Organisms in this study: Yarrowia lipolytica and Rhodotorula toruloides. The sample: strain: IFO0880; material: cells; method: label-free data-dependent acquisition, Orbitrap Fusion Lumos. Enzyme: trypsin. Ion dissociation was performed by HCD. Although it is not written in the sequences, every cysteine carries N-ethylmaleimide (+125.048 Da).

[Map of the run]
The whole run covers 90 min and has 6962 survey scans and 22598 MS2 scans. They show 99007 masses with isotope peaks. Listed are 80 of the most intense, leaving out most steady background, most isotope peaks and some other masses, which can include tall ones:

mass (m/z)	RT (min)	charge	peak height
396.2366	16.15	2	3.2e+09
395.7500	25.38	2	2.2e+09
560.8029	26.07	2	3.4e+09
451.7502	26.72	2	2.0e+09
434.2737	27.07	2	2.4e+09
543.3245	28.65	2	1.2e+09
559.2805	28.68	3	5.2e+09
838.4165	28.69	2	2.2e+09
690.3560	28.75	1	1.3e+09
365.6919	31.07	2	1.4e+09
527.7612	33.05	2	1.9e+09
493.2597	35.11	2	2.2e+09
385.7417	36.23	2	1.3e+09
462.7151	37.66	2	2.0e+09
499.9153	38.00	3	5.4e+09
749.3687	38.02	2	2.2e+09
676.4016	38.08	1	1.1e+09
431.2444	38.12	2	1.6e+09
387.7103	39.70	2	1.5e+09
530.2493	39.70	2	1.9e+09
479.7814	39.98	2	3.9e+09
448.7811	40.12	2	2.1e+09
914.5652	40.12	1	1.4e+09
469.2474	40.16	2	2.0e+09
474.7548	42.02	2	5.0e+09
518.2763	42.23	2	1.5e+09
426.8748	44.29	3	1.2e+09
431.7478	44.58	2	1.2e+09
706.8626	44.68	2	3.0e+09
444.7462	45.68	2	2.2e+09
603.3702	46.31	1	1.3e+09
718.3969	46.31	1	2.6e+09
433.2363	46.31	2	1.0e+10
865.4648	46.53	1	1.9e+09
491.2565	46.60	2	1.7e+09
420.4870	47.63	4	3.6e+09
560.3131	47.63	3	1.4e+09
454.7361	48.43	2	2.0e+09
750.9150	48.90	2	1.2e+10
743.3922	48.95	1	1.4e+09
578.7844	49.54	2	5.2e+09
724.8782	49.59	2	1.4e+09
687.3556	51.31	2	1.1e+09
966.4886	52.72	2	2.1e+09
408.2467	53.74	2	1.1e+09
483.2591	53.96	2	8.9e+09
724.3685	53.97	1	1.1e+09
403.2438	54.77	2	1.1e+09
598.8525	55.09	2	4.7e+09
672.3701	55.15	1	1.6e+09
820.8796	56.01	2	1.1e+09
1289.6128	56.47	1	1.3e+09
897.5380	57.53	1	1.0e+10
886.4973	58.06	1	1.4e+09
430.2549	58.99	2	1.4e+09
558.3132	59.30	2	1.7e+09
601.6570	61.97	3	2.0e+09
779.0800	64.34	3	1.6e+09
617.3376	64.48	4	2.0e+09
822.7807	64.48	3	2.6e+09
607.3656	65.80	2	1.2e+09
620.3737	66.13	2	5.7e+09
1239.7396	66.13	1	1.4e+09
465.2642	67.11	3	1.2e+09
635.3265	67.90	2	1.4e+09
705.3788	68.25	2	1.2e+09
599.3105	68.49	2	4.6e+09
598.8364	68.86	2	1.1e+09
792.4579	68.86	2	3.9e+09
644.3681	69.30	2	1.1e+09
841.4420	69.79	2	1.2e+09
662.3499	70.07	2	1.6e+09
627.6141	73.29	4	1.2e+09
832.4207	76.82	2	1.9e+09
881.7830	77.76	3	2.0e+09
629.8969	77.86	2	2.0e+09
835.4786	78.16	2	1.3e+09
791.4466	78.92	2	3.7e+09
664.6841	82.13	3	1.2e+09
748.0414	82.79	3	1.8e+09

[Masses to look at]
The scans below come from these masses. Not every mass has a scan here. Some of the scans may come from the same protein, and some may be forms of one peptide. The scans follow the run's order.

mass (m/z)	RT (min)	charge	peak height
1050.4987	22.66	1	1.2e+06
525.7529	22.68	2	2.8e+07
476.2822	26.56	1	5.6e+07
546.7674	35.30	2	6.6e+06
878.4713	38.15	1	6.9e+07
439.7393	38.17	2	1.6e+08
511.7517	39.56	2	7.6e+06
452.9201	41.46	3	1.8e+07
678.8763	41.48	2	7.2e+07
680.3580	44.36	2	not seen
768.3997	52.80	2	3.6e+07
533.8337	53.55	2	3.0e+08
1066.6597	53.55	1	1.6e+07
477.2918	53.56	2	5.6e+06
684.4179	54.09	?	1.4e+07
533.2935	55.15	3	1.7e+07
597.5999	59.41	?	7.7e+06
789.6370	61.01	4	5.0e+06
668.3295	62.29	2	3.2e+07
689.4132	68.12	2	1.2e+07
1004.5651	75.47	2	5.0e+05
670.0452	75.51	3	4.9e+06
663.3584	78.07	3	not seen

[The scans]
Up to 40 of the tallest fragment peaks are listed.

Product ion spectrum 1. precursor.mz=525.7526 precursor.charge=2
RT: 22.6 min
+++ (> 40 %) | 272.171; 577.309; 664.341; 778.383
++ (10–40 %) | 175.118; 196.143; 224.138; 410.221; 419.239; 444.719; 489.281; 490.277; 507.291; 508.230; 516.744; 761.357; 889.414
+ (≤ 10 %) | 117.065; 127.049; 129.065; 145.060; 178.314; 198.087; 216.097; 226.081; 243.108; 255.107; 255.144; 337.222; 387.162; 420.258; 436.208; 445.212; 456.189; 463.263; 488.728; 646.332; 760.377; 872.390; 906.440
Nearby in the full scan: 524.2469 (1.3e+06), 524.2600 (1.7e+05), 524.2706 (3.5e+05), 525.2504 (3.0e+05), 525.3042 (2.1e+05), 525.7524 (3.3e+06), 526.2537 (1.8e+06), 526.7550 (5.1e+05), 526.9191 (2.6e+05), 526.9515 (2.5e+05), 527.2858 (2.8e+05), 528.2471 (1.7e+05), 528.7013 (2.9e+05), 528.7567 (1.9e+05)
Assignment: GSQNSSAFPR (confidence 99%)
Matched peaks: a2 (117.065); b2-H2O (127.049); b2 (145.060); y1 (175.118); internal SQ-H2O (198.087); internal SQ (216.097); internal QN (243.108); b3-H2O (255.107); y2-NH3 (255.144); y2 (272.171); b4 (387.162); y3 (419.239); y8-H2O(2+) (444.719); y8-NH3(2+) (445.212); y9-NH3(2+) (488.728); y4 (490.277); p-H2O(2+) (516.744); y5 (577.309); y6-H2O (646.332); y6 (664.341); y7-H2O (760.377); y7-NH3 (761.357); y7 (778.383); y8-NH3 (889.414); y8 (906.440)

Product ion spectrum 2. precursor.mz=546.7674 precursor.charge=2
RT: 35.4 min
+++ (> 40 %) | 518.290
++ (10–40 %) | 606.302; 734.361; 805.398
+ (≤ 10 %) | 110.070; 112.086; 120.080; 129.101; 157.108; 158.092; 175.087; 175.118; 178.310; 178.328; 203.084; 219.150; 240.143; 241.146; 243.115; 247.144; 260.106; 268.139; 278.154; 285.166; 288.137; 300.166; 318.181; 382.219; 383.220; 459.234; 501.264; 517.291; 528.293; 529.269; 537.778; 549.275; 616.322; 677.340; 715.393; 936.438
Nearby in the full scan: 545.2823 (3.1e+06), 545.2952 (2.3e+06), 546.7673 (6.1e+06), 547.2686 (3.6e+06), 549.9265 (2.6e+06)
Assignment: GVMAGAGSGMVR (confidence 99%)
Matched peaks: imm(R-NH3) (112.086); a2 (129.101); y1-H2O (157.108); y1-NH3 (158.092); y1 (175.118); internal MAG (260.106); b3 (288.137); y5 (549.275); y6 (606.302); y7 (677.340); y8 (734.361); y9 (805.398); y10 (936.438)

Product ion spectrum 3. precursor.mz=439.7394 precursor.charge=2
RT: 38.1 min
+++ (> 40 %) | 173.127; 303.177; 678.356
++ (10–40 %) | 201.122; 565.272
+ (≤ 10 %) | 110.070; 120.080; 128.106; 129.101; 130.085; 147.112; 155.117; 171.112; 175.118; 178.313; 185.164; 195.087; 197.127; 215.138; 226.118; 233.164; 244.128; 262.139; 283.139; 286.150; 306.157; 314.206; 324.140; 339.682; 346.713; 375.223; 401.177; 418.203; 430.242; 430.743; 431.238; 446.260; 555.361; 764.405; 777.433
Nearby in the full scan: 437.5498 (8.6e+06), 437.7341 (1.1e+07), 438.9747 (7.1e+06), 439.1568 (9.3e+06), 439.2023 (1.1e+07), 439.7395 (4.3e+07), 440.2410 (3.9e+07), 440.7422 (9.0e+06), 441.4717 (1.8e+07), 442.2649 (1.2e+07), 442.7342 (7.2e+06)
Assignment: TVIFDQR (confidence 99%)
Matched peaks: imm(F) (120.080); a2 (173.127); y1 (175.118); b2 (201.122); y4(2+) (283.139); y2-NH3 (286.150); y2 (303.177); b3 (314.206); y5(2+) (339.682); y3-NH3 (401.177); y3 (418.203); y4 (565.272); y5 (678.356)

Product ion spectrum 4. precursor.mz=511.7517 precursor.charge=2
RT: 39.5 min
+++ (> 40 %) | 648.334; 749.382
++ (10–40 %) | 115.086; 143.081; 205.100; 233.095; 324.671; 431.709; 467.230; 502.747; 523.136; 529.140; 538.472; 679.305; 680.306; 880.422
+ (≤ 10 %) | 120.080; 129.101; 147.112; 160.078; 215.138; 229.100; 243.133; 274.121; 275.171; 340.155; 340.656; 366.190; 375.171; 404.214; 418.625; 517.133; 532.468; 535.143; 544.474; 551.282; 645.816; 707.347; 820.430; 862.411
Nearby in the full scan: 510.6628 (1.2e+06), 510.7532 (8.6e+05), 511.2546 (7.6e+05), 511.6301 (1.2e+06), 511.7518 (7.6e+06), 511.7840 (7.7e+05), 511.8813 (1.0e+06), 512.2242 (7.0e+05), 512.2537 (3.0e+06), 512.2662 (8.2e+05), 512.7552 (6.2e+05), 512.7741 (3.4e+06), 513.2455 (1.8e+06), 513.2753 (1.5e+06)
Assignment: AAMTPFEGAK (confidence 99%)
Matched peaks: a2 (115.086); imm(F) (120.080); y1-H2O (129.101); b2 (143.081); y1 (147.112); internal MT-CO (205.100); internal MT (233.095); b3 (274.121); y3 (275.171); y6(2+) (324.671); y7-H2O(2+) (366.190); b4 (375.171); y4 (404.214); y8-H2O(2+) (431.709); y9-H2O(2+) (467.230); p-H2O(2+) (502.747); y5 (551.282); y6 (648.334); y7 (749.382); y8-H2O (862.411); y8 (880.422)

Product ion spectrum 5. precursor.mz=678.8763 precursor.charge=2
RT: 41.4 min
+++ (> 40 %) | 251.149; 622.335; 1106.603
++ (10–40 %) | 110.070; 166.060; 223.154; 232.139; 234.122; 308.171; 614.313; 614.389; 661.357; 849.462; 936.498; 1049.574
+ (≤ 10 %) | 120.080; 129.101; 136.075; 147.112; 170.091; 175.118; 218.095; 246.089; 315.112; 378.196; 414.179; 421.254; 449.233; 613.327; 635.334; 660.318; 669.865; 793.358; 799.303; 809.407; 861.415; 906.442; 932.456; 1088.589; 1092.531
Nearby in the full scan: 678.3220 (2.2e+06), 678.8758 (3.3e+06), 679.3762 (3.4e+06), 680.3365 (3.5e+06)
Assignment: IHGLSTLSVASGSK (confidence 99%)
Matched peaks: imm(H) (110.070); y1-H2O (129.101); y1 (147.112); a2 (223.154); b2 (251.149); b3 (308.171); y4 (378.196); b4 (421.254); y5 (449.233); y13-H2O(2+) (613.327); y13(2+) (622.335); y7 (635.334); p-H2O(2+) (669.865); y9 (849.462); y10 (936.498); y11 (1049.574); y12-H2O (1088.589); y12 (1106.603)

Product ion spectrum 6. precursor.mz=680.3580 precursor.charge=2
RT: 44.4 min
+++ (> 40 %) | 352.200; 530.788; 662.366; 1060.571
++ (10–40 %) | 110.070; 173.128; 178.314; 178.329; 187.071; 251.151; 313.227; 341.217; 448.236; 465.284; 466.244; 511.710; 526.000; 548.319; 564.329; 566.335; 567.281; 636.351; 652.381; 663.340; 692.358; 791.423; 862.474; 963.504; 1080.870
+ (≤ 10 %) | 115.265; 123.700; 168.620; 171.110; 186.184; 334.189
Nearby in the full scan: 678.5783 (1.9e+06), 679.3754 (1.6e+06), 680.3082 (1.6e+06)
Assignment: EGLPTAVTNATSAK (confidence 90%)
Matched peaks: b2 (187.071); y11(2+) (530.788); y7 (692.358); y8 (791.423); y9 (862.474); y10 (963.504); y11 (1060.571)

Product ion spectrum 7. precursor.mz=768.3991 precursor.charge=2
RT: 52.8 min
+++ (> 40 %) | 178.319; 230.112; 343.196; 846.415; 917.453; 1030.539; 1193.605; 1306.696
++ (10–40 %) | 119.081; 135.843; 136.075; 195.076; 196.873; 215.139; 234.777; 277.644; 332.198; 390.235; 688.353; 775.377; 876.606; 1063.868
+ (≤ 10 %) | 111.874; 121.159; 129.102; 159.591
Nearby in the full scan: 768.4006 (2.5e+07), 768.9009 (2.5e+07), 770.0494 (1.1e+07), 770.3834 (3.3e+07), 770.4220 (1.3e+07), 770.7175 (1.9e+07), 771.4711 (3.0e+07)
Assignment: TQLYLAASPEVSEK (confidence 99%)
Matched peaks: y1-H2O (129.102); imm(Y) (136.075); b2 (230.112); b3 (343.196); internal LYL (390.235); y6 (688.353); y7 (775.377); y8 (846.415); y9 (917.453); y10 (1030.539); y11 (1193.605); y12 (1306.696)

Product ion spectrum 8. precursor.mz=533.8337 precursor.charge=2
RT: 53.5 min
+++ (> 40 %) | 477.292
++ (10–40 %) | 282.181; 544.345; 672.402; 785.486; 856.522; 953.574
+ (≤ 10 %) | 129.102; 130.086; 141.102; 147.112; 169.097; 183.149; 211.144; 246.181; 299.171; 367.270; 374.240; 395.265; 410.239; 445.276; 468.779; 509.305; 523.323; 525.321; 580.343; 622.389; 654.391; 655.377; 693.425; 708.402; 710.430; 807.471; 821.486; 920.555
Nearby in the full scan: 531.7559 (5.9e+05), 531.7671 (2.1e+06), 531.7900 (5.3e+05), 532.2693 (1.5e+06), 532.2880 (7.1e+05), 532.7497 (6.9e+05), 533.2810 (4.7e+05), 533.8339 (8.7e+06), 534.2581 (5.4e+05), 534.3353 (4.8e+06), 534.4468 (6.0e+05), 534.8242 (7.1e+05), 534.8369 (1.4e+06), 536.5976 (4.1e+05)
Assignment: LPALQVAQVK (confidence 99%)
Matched peaks: y1-H2O (129.102); y1-NH3 (130.086); internal PA-CO (141.102); y1 (147.112); internal PA (169.097); a2 (183.149); b2 (211.144); y2 (246.181); b3 (282.181); internal QVA (299.171); a4 (367.270); y3 (374.240); b4 (395.265); internal PALQ (410.239); y4 (445.276); y9-NH3(2+) (468.779); y9(2+) (477.292); internal PALQV (509.305); b5 (523.323); p-NH3(2+) (525.321); y5 (544.345); internal PALQVA (580.343); b6 (622.389); y6-NH3 (655.377); y6 (672.402); b7 (693.425); y7 (785.486); b8 (821.486); y8 (856.522); b9 (920.555); y9 (953.574)

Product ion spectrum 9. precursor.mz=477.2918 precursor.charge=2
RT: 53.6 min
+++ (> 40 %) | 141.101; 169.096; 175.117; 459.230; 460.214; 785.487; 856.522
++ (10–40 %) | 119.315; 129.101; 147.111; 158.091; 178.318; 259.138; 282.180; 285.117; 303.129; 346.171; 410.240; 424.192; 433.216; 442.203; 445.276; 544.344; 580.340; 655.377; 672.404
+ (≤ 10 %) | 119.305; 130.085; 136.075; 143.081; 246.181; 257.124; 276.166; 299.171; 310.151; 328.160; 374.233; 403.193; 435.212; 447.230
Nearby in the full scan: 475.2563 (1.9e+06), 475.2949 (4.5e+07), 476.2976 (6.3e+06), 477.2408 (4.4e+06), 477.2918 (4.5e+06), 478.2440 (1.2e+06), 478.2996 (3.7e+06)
Against scan 8, this peptide measures about 113.08 Da lighter. The two peak together, so the shorter may have broken off the longer in the ion source. Shared peaks include that scan's y1, y2, y3, y4, y5, y6, y7 and y8. Shifted by that mass: that scan's b3 to 169.096 (b2 here), b4 to 282.180 (b3 here), b5 to 410.240 (b4 here), b7 to 580.340 (b6 here).
Assignment: PALQVAQVK (confidence 99%)
Matched peaks: y1-H2O (129.101); y1-NH3 (130.085); a2 (141.101); y1 (147.111); b2 (169.096); y2 (246.181); b3 (282.180); internal QVA (299.171); y3 (374.233); b4 (410.240); y4 (445.276); y5 (544.344); b6 (580.340); y6-NH3 (655.377); y6 (672.404); y7 (785.487); y8 (856.522)

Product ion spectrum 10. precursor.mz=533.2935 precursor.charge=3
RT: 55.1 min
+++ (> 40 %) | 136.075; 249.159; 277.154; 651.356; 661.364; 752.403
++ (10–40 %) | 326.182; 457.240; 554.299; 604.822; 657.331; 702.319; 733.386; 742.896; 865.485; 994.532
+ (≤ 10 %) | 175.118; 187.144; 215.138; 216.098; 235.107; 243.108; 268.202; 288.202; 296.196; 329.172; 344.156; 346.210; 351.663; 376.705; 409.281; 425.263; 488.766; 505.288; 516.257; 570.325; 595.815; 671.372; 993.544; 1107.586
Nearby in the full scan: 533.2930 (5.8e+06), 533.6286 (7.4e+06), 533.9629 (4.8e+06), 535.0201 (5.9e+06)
Assignment: LYLTNQLTPEHIR (confidence 99%)
Matched peaks: imm(Y) (136.075); y1 (175.118); internal LT-CO (187.144); internal LT (215.138); internal TN (216.098); internal NQ (243.108); a2 (249.159); b2 (277.154); y2 (288.202); y5(2+) (326.182); internal TNQ (344.156); y6(2+) (376.705); y3 (425.263); internal LTNQ (457.240); y8-NH3(2+) (488.766); y4 (554.299); y10-H2O(2+) (595.815); y10(2+) (604.822); y5 (651.356); y11(2+) (661.364); b6 (733.386); y12(2+) (742.896); y6 (752.403); y7 (865.485); y8 (993.544); y9 (1107.586)

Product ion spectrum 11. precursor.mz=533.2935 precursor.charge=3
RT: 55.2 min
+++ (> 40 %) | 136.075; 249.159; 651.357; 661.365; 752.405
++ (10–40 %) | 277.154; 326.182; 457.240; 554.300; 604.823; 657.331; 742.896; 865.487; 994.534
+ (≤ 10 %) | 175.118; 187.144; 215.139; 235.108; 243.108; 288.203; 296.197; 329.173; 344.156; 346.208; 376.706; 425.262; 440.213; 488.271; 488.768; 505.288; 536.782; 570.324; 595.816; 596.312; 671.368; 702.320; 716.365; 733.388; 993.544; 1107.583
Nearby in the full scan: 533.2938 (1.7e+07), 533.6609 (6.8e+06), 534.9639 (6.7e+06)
Same precursor as scan 10 and at about the same time. Shared peaks include scan 10's y6, y6(2+), y7, y8, y9, y10(2+), y11(2+) and y12(2+).
Assignment: LYLTNQLTPEHIR (confidence 99%)
Matched peaks: imm(Y) (136.075); y1 (175.118); internal LT-CO (187.144); internal LT (215.139); internal NQ (243.108); a2 (249.159); b2 (277.154); y2 (288.203); y5(2+) (326.182); internal TNQ (344.156); y6(2+) (376.706); y3 (425.262); internal LTNQ (457.240); y8-H2O(2+) (488.271); y8-NH3(2+) (488.768); y4 (554.300); y10-H2O(2+) (595.816); y10-NH3(2+) (596.312); y10(2+) (604.823); y5 (651.357); y11(2+) (661.365); b6-NH3 (716.365); b6 (733.388); y12(2+) (742.896); y6 (752.405); y7 (865.487); y8 (993.544); y9 (1107.583)

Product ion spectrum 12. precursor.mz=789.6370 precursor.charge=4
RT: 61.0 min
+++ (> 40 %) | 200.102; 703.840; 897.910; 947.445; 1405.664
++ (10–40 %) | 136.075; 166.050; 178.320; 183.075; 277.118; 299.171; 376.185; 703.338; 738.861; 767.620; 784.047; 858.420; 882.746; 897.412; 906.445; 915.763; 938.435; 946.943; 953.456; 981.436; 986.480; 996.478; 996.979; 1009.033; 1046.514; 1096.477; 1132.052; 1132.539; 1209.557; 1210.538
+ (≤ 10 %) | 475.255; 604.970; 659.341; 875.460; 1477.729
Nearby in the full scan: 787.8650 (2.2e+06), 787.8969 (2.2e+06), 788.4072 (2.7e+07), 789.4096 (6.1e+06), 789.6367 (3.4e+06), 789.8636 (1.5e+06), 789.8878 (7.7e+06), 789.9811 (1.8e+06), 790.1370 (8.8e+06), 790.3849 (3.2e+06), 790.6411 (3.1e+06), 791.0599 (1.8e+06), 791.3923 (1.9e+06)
Assignment: unassigned

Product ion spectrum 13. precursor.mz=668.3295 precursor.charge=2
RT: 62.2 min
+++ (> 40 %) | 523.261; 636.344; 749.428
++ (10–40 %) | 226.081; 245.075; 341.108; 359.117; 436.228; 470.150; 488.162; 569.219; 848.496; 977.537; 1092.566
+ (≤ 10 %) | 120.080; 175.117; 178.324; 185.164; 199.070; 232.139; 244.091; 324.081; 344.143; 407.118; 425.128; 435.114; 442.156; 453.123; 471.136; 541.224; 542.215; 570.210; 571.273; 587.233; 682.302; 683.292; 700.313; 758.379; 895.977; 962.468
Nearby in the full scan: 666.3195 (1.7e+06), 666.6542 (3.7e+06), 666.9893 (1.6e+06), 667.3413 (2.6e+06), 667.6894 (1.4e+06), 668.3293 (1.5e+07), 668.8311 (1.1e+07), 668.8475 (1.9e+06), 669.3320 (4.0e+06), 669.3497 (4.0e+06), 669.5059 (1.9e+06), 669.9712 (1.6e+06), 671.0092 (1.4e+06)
Assignment: ENDEVLISGFGR (confidence 99%)
Matched peaks: imm(F) (120.080); y1 (175.117); b2-H2O (226.081); y2 (232.139); b2 (244.091); internal DE (245.075); b3-H2O (341.108); internal DEV (344.143); b3 (359.117); y4 (436.228); b4-H2O (470.150); b4-NH3 (471.136); b4 (488.162); y5 (523.261); b5-H2O (569.219); b5 (587.233); y6 (636.344); b6-H2O (682.302); b6-NH3 (683.292); b6 (700.313); y7 (749.428); y8 (848.496); y9 (977.537); y10 (1092.566)

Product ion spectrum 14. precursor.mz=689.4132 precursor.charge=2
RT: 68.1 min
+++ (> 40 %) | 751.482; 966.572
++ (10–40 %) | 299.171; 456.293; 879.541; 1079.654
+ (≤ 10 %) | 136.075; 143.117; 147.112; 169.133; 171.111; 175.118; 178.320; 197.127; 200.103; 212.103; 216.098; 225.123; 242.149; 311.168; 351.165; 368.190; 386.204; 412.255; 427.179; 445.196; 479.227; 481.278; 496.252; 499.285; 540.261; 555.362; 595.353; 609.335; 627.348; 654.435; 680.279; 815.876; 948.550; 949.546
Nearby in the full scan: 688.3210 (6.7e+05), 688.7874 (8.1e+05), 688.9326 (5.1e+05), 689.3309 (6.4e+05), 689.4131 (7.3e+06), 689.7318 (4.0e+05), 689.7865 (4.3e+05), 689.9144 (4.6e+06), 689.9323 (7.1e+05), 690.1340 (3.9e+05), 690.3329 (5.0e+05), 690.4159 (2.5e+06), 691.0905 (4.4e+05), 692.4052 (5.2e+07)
Assignment: GLQISQPVVPALR (confidence 99%)
Matched peaks: a2 (143.117); internal PV-CO (169.133); b2 (171.111); y1 (175.118); internal PV (197.127); internal SQ (216.098); internal LQ (242.149); b3 (299.171); b4 (412.255); y4 (456.293); b5-H2O (481.278); b5 (499.285); y5 (555.362); y11-H2O(2+) (595.353); b6-H2O (609.335); b6 (627.348); y6 (654.435); y7 (751.482); y8 (879.541); y9-H2O (948.550); y9-NH3 (949.546); y9 (966.572); y10 (1079.654)

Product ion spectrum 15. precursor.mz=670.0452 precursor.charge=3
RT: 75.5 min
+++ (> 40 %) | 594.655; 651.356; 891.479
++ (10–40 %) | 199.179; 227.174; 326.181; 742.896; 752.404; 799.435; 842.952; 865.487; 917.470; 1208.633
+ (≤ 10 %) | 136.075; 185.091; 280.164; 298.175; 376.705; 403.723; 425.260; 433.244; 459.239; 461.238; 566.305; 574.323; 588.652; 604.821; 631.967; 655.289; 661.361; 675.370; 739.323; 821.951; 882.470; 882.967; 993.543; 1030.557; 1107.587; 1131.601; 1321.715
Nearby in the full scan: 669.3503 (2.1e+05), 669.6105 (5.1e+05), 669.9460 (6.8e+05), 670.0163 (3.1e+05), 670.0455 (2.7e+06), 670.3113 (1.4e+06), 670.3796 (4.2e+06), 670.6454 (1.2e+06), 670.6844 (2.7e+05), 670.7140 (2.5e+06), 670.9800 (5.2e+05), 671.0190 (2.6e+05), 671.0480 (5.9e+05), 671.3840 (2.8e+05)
Compared with scan 10, the neutral mass is about 410.26 Da heavier. Recurring here: that scan's y6, y6(2+), y7, y8, y9, y10(2+), y11(2+) and y12(2+).
Assignment: ILPSLYLTNQLTPEHIR (confidence 99%)
Matched peaks: imm(Y) (136.075); internal PS (185.091); a2 (199.179); b2 (227.174); internal LPS-H2O (280.164); internal LPS (298.175); y5(2+) (326.181); y6(2+) (376.705); y3 (425.260); y7(2+) (433.244); internal PSLY (461.238); internal PSLYL (574.323); y15(3+) (594.655); y10(2+) (604.821); y5 (651.356); y11(2+) (661.361); internal PSLYLT (675.370); y12(2+) (742.896); y6 (752.404); y13(2+) (799.435); y14(2+) (842.952); y7 (865.487); y15-H2O(2+) (882.470); y15-NH3(2+) (882.967); y15(2+) (891.479); y8 (993.543); y9 (1107.587); y10 (1208.633); y11 (1321.715)

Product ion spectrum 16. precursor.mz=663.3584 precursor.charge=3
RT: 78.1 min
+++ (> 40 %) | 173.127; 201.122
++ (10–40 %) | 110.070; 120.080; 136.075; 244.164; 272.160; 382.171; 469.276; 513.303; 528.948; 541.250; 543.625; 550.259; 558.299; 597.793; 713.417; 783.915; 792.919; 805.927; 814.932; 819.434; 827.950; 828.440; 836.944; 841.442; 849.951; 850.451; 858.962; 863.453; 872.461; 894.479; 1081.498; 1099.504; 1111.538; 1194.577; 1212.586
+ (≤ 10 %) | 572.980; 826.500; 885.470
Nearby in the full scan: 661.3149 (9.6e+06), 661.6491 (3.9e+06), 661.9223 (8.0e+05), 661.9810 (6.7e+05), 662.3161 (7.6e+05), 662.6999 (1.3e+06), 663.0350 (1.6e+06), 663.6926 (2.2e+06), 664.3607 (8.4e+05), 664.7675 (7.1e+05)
Assignment: SLAPATVLEQQLTVPTAPK with an aluminium ion in place of three protons (+23.958 Da); the site is not settled (confidence 40%)
Matched peaks: a2 (173.127); b2 (201.122); y2 (244.164); b3 (272.160); y9-NH3(2+) (469.276); y5 (513.303); y7 (713.417); y8 (826.500); y16-H2O(2+) (849.951); y16-NH3(2+) (850.451); y16(2+) (858.962); y17-H2O(2+) (885.470); y17(2+) (894.479)

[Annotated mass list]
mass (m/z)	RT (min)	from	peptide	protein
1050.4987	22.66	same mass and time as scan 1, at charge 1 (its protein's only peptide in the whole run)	GSQNSSAFPR	Bi-functional protein secreted alpha-amylase/dextrinase (A0A2T0AII7) (rests on one peptide)
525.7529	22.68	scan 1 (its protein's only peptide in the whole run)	GSQNSSAFPR	Bi-functional protein secreted alpha-amylase/dextrinase (A0A2T0AII7) (rests on one peptide)
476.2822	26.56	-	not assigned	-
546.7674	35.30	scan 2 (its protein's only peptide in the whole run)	GVMAGAGSGMVR	RNA helicase (A0A0K3CPJ3) (rests on one peptide)
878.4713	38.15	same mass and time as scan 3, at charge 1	TVIFDQR	Eukaryotic translation initiation factor 2A (A0A0K3CAE2)
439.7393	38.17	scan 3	TVIFDQR	Eukaryotic translation initiation factor 2A (A0A0K3CAE2)
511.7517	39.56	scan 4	AAMTPFEGAK	Short-chain dehydrogenase/reductase SDR family protein (A0A0K3CFI6)
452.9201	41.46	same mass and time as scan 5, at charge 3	IHGLSTLSVASGSK	Eukaryotic translation initiation factor 2A (A0A0K3CAE2)
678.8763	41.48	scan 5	IHGLSTLSVASGSK	Eukaryotic translation initiation factor 2A (A0A0K3CAE2)
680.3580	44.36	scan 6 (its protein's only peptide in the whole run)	EGLPTAVTNATSAK	TPT-domain-containing protein (A0A2T0A3G7) (rests on one peptide)
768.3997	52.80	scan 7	TQLYLAASPEVSEK	Short-chain dehydrogenase/reductase SDR family protein (A0A0K3CFI6)
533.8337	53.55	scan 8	LPALQVAQVK	BY PROTMAP: gi|472587012|gb|EMS24511.1| dihydroorotase [Rhodosporidium toruloides NP11] gi|647394803|emb|CDR36037.1| RHTO0S01e12794g1_1 [Rhodosporidium toruloides] (A0A0K3C8W9)
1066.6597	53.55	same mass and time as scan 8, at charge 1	LPALQVAQVK	BY PROTMAP: gi|472587012|gb|EMS24511.1| dihydroorotase [Rhodosporidium toruloides NP11] gi|647394803|emb|CDR36037.1| RHTO0S01e12794g1_1 [Rhodosporidium toruloides] (A0A0K3C8W9)
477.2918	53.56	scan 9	PALQVAQVK	BY PROTMAP: gi|472587012|gb|EMS24511.1| dihydroorotase [Rhodosporidium toruloides NP11] gi|647394803|emb|CDR36037.1| RHTO0S01e12794g1_1 [Rhodosporidium toruloides] (A0A0K3C8W9)
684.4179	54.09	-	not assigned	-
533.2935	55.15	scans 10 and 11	LYLTNQLTPEHIR	BY PROTMAP: gi|472587012|gb|EMS24511.1| dihydroorotase [Rhodosporidium toruloides NP11] gi|647394803|emb|CDR36037.1| RHTO0S01e12794g1_1 [Rhodosporidium toruloides] (A0A0K3C8W9)
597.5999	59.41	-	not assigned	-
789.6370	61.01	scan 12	not assigned	-
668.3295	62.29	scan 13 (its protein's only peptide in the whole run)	ENDEVLISGFGR	40S ribosomal protein s23 (A0A511KDV7) (rests on one peptide)
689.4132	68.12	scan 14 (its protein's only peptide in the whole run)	GLQISQPVVPALR	BY PROTMAP: gi|472581720|gb|EMS19443.1| TBC domain protein, Rab GTPase activator [Rhodosporidium toruloides NP11] gi|647398316|emb|CDR42109.1| RHTO0S06e09934g1_1 [Rhodosporidium toruloides] (A0A0K3CBJ9) (rests on one peptide)
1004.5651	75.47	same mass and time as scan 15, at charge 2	ILPSLYLTNQLTPEHIR	BY PROTMAP: gi|472587012|gb|EMS24511.1| dihydroorotase [Rhodosporidium toruloides NP11] gi|647394803|emb|CDR36037.1| RHTO0S01e12794g1_1 [Rhodosporidium toruloides] (A0A0K3C8W9)
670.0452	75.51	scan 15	ILPSLYLTNQLTPEHIR	BY PROTMAP: gi|472587012|gb|EMS24511.1| dihydroorotase [Rhodosporidium toruloides NP11] gi|647394803|emb|CDR36037.1| RHTO0S01e12794g1_1 [Rhodosporidium toruloides] (A0A0K3C8W9)
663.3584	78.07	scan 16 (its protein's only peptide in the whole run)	SLAPATVLEQQLTVPTAPK and an aluminium ion in place of three protons (+23.958 Da), position not fixed by the fragments (only a guess)	Uncharacterized protein (A0A0K3CP77), if the peptide is right (rests on one peptide)

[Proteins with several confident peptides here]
- Scans 3 and 5: 2 peptides of Eukaryotic translation initiation factor 2A (FGENESH: predicted gene_2.535, A0A0K3CAE2). These scans cover residues 199-212 and 296-302 of its 622 residues.
- Scans 4 and 7: 2 peptides of Short-chain dehydrogenase/reductase SDR family protein (FGENESH: predicted gene_8.195, A0A0K3CFI6). These scans cover residues 258-281 of its 327 residues.
- Scans 8, 9, 10, 11 and 15: 4 peptides of BY PROTMAP: gi|472587012|gb|EMS24511.1| dihydroorotase [Rhodosporidium toruloides NP11] gi|647394803|emb|CDR36037.1| RHTO0S01e12794g1_1 [Rhodosporidium toruloides] (FGENESH: predicted gene_2.338, A0A0K3C8W9). These scans cover residues 107-123 and 294-303 of its 410 residues.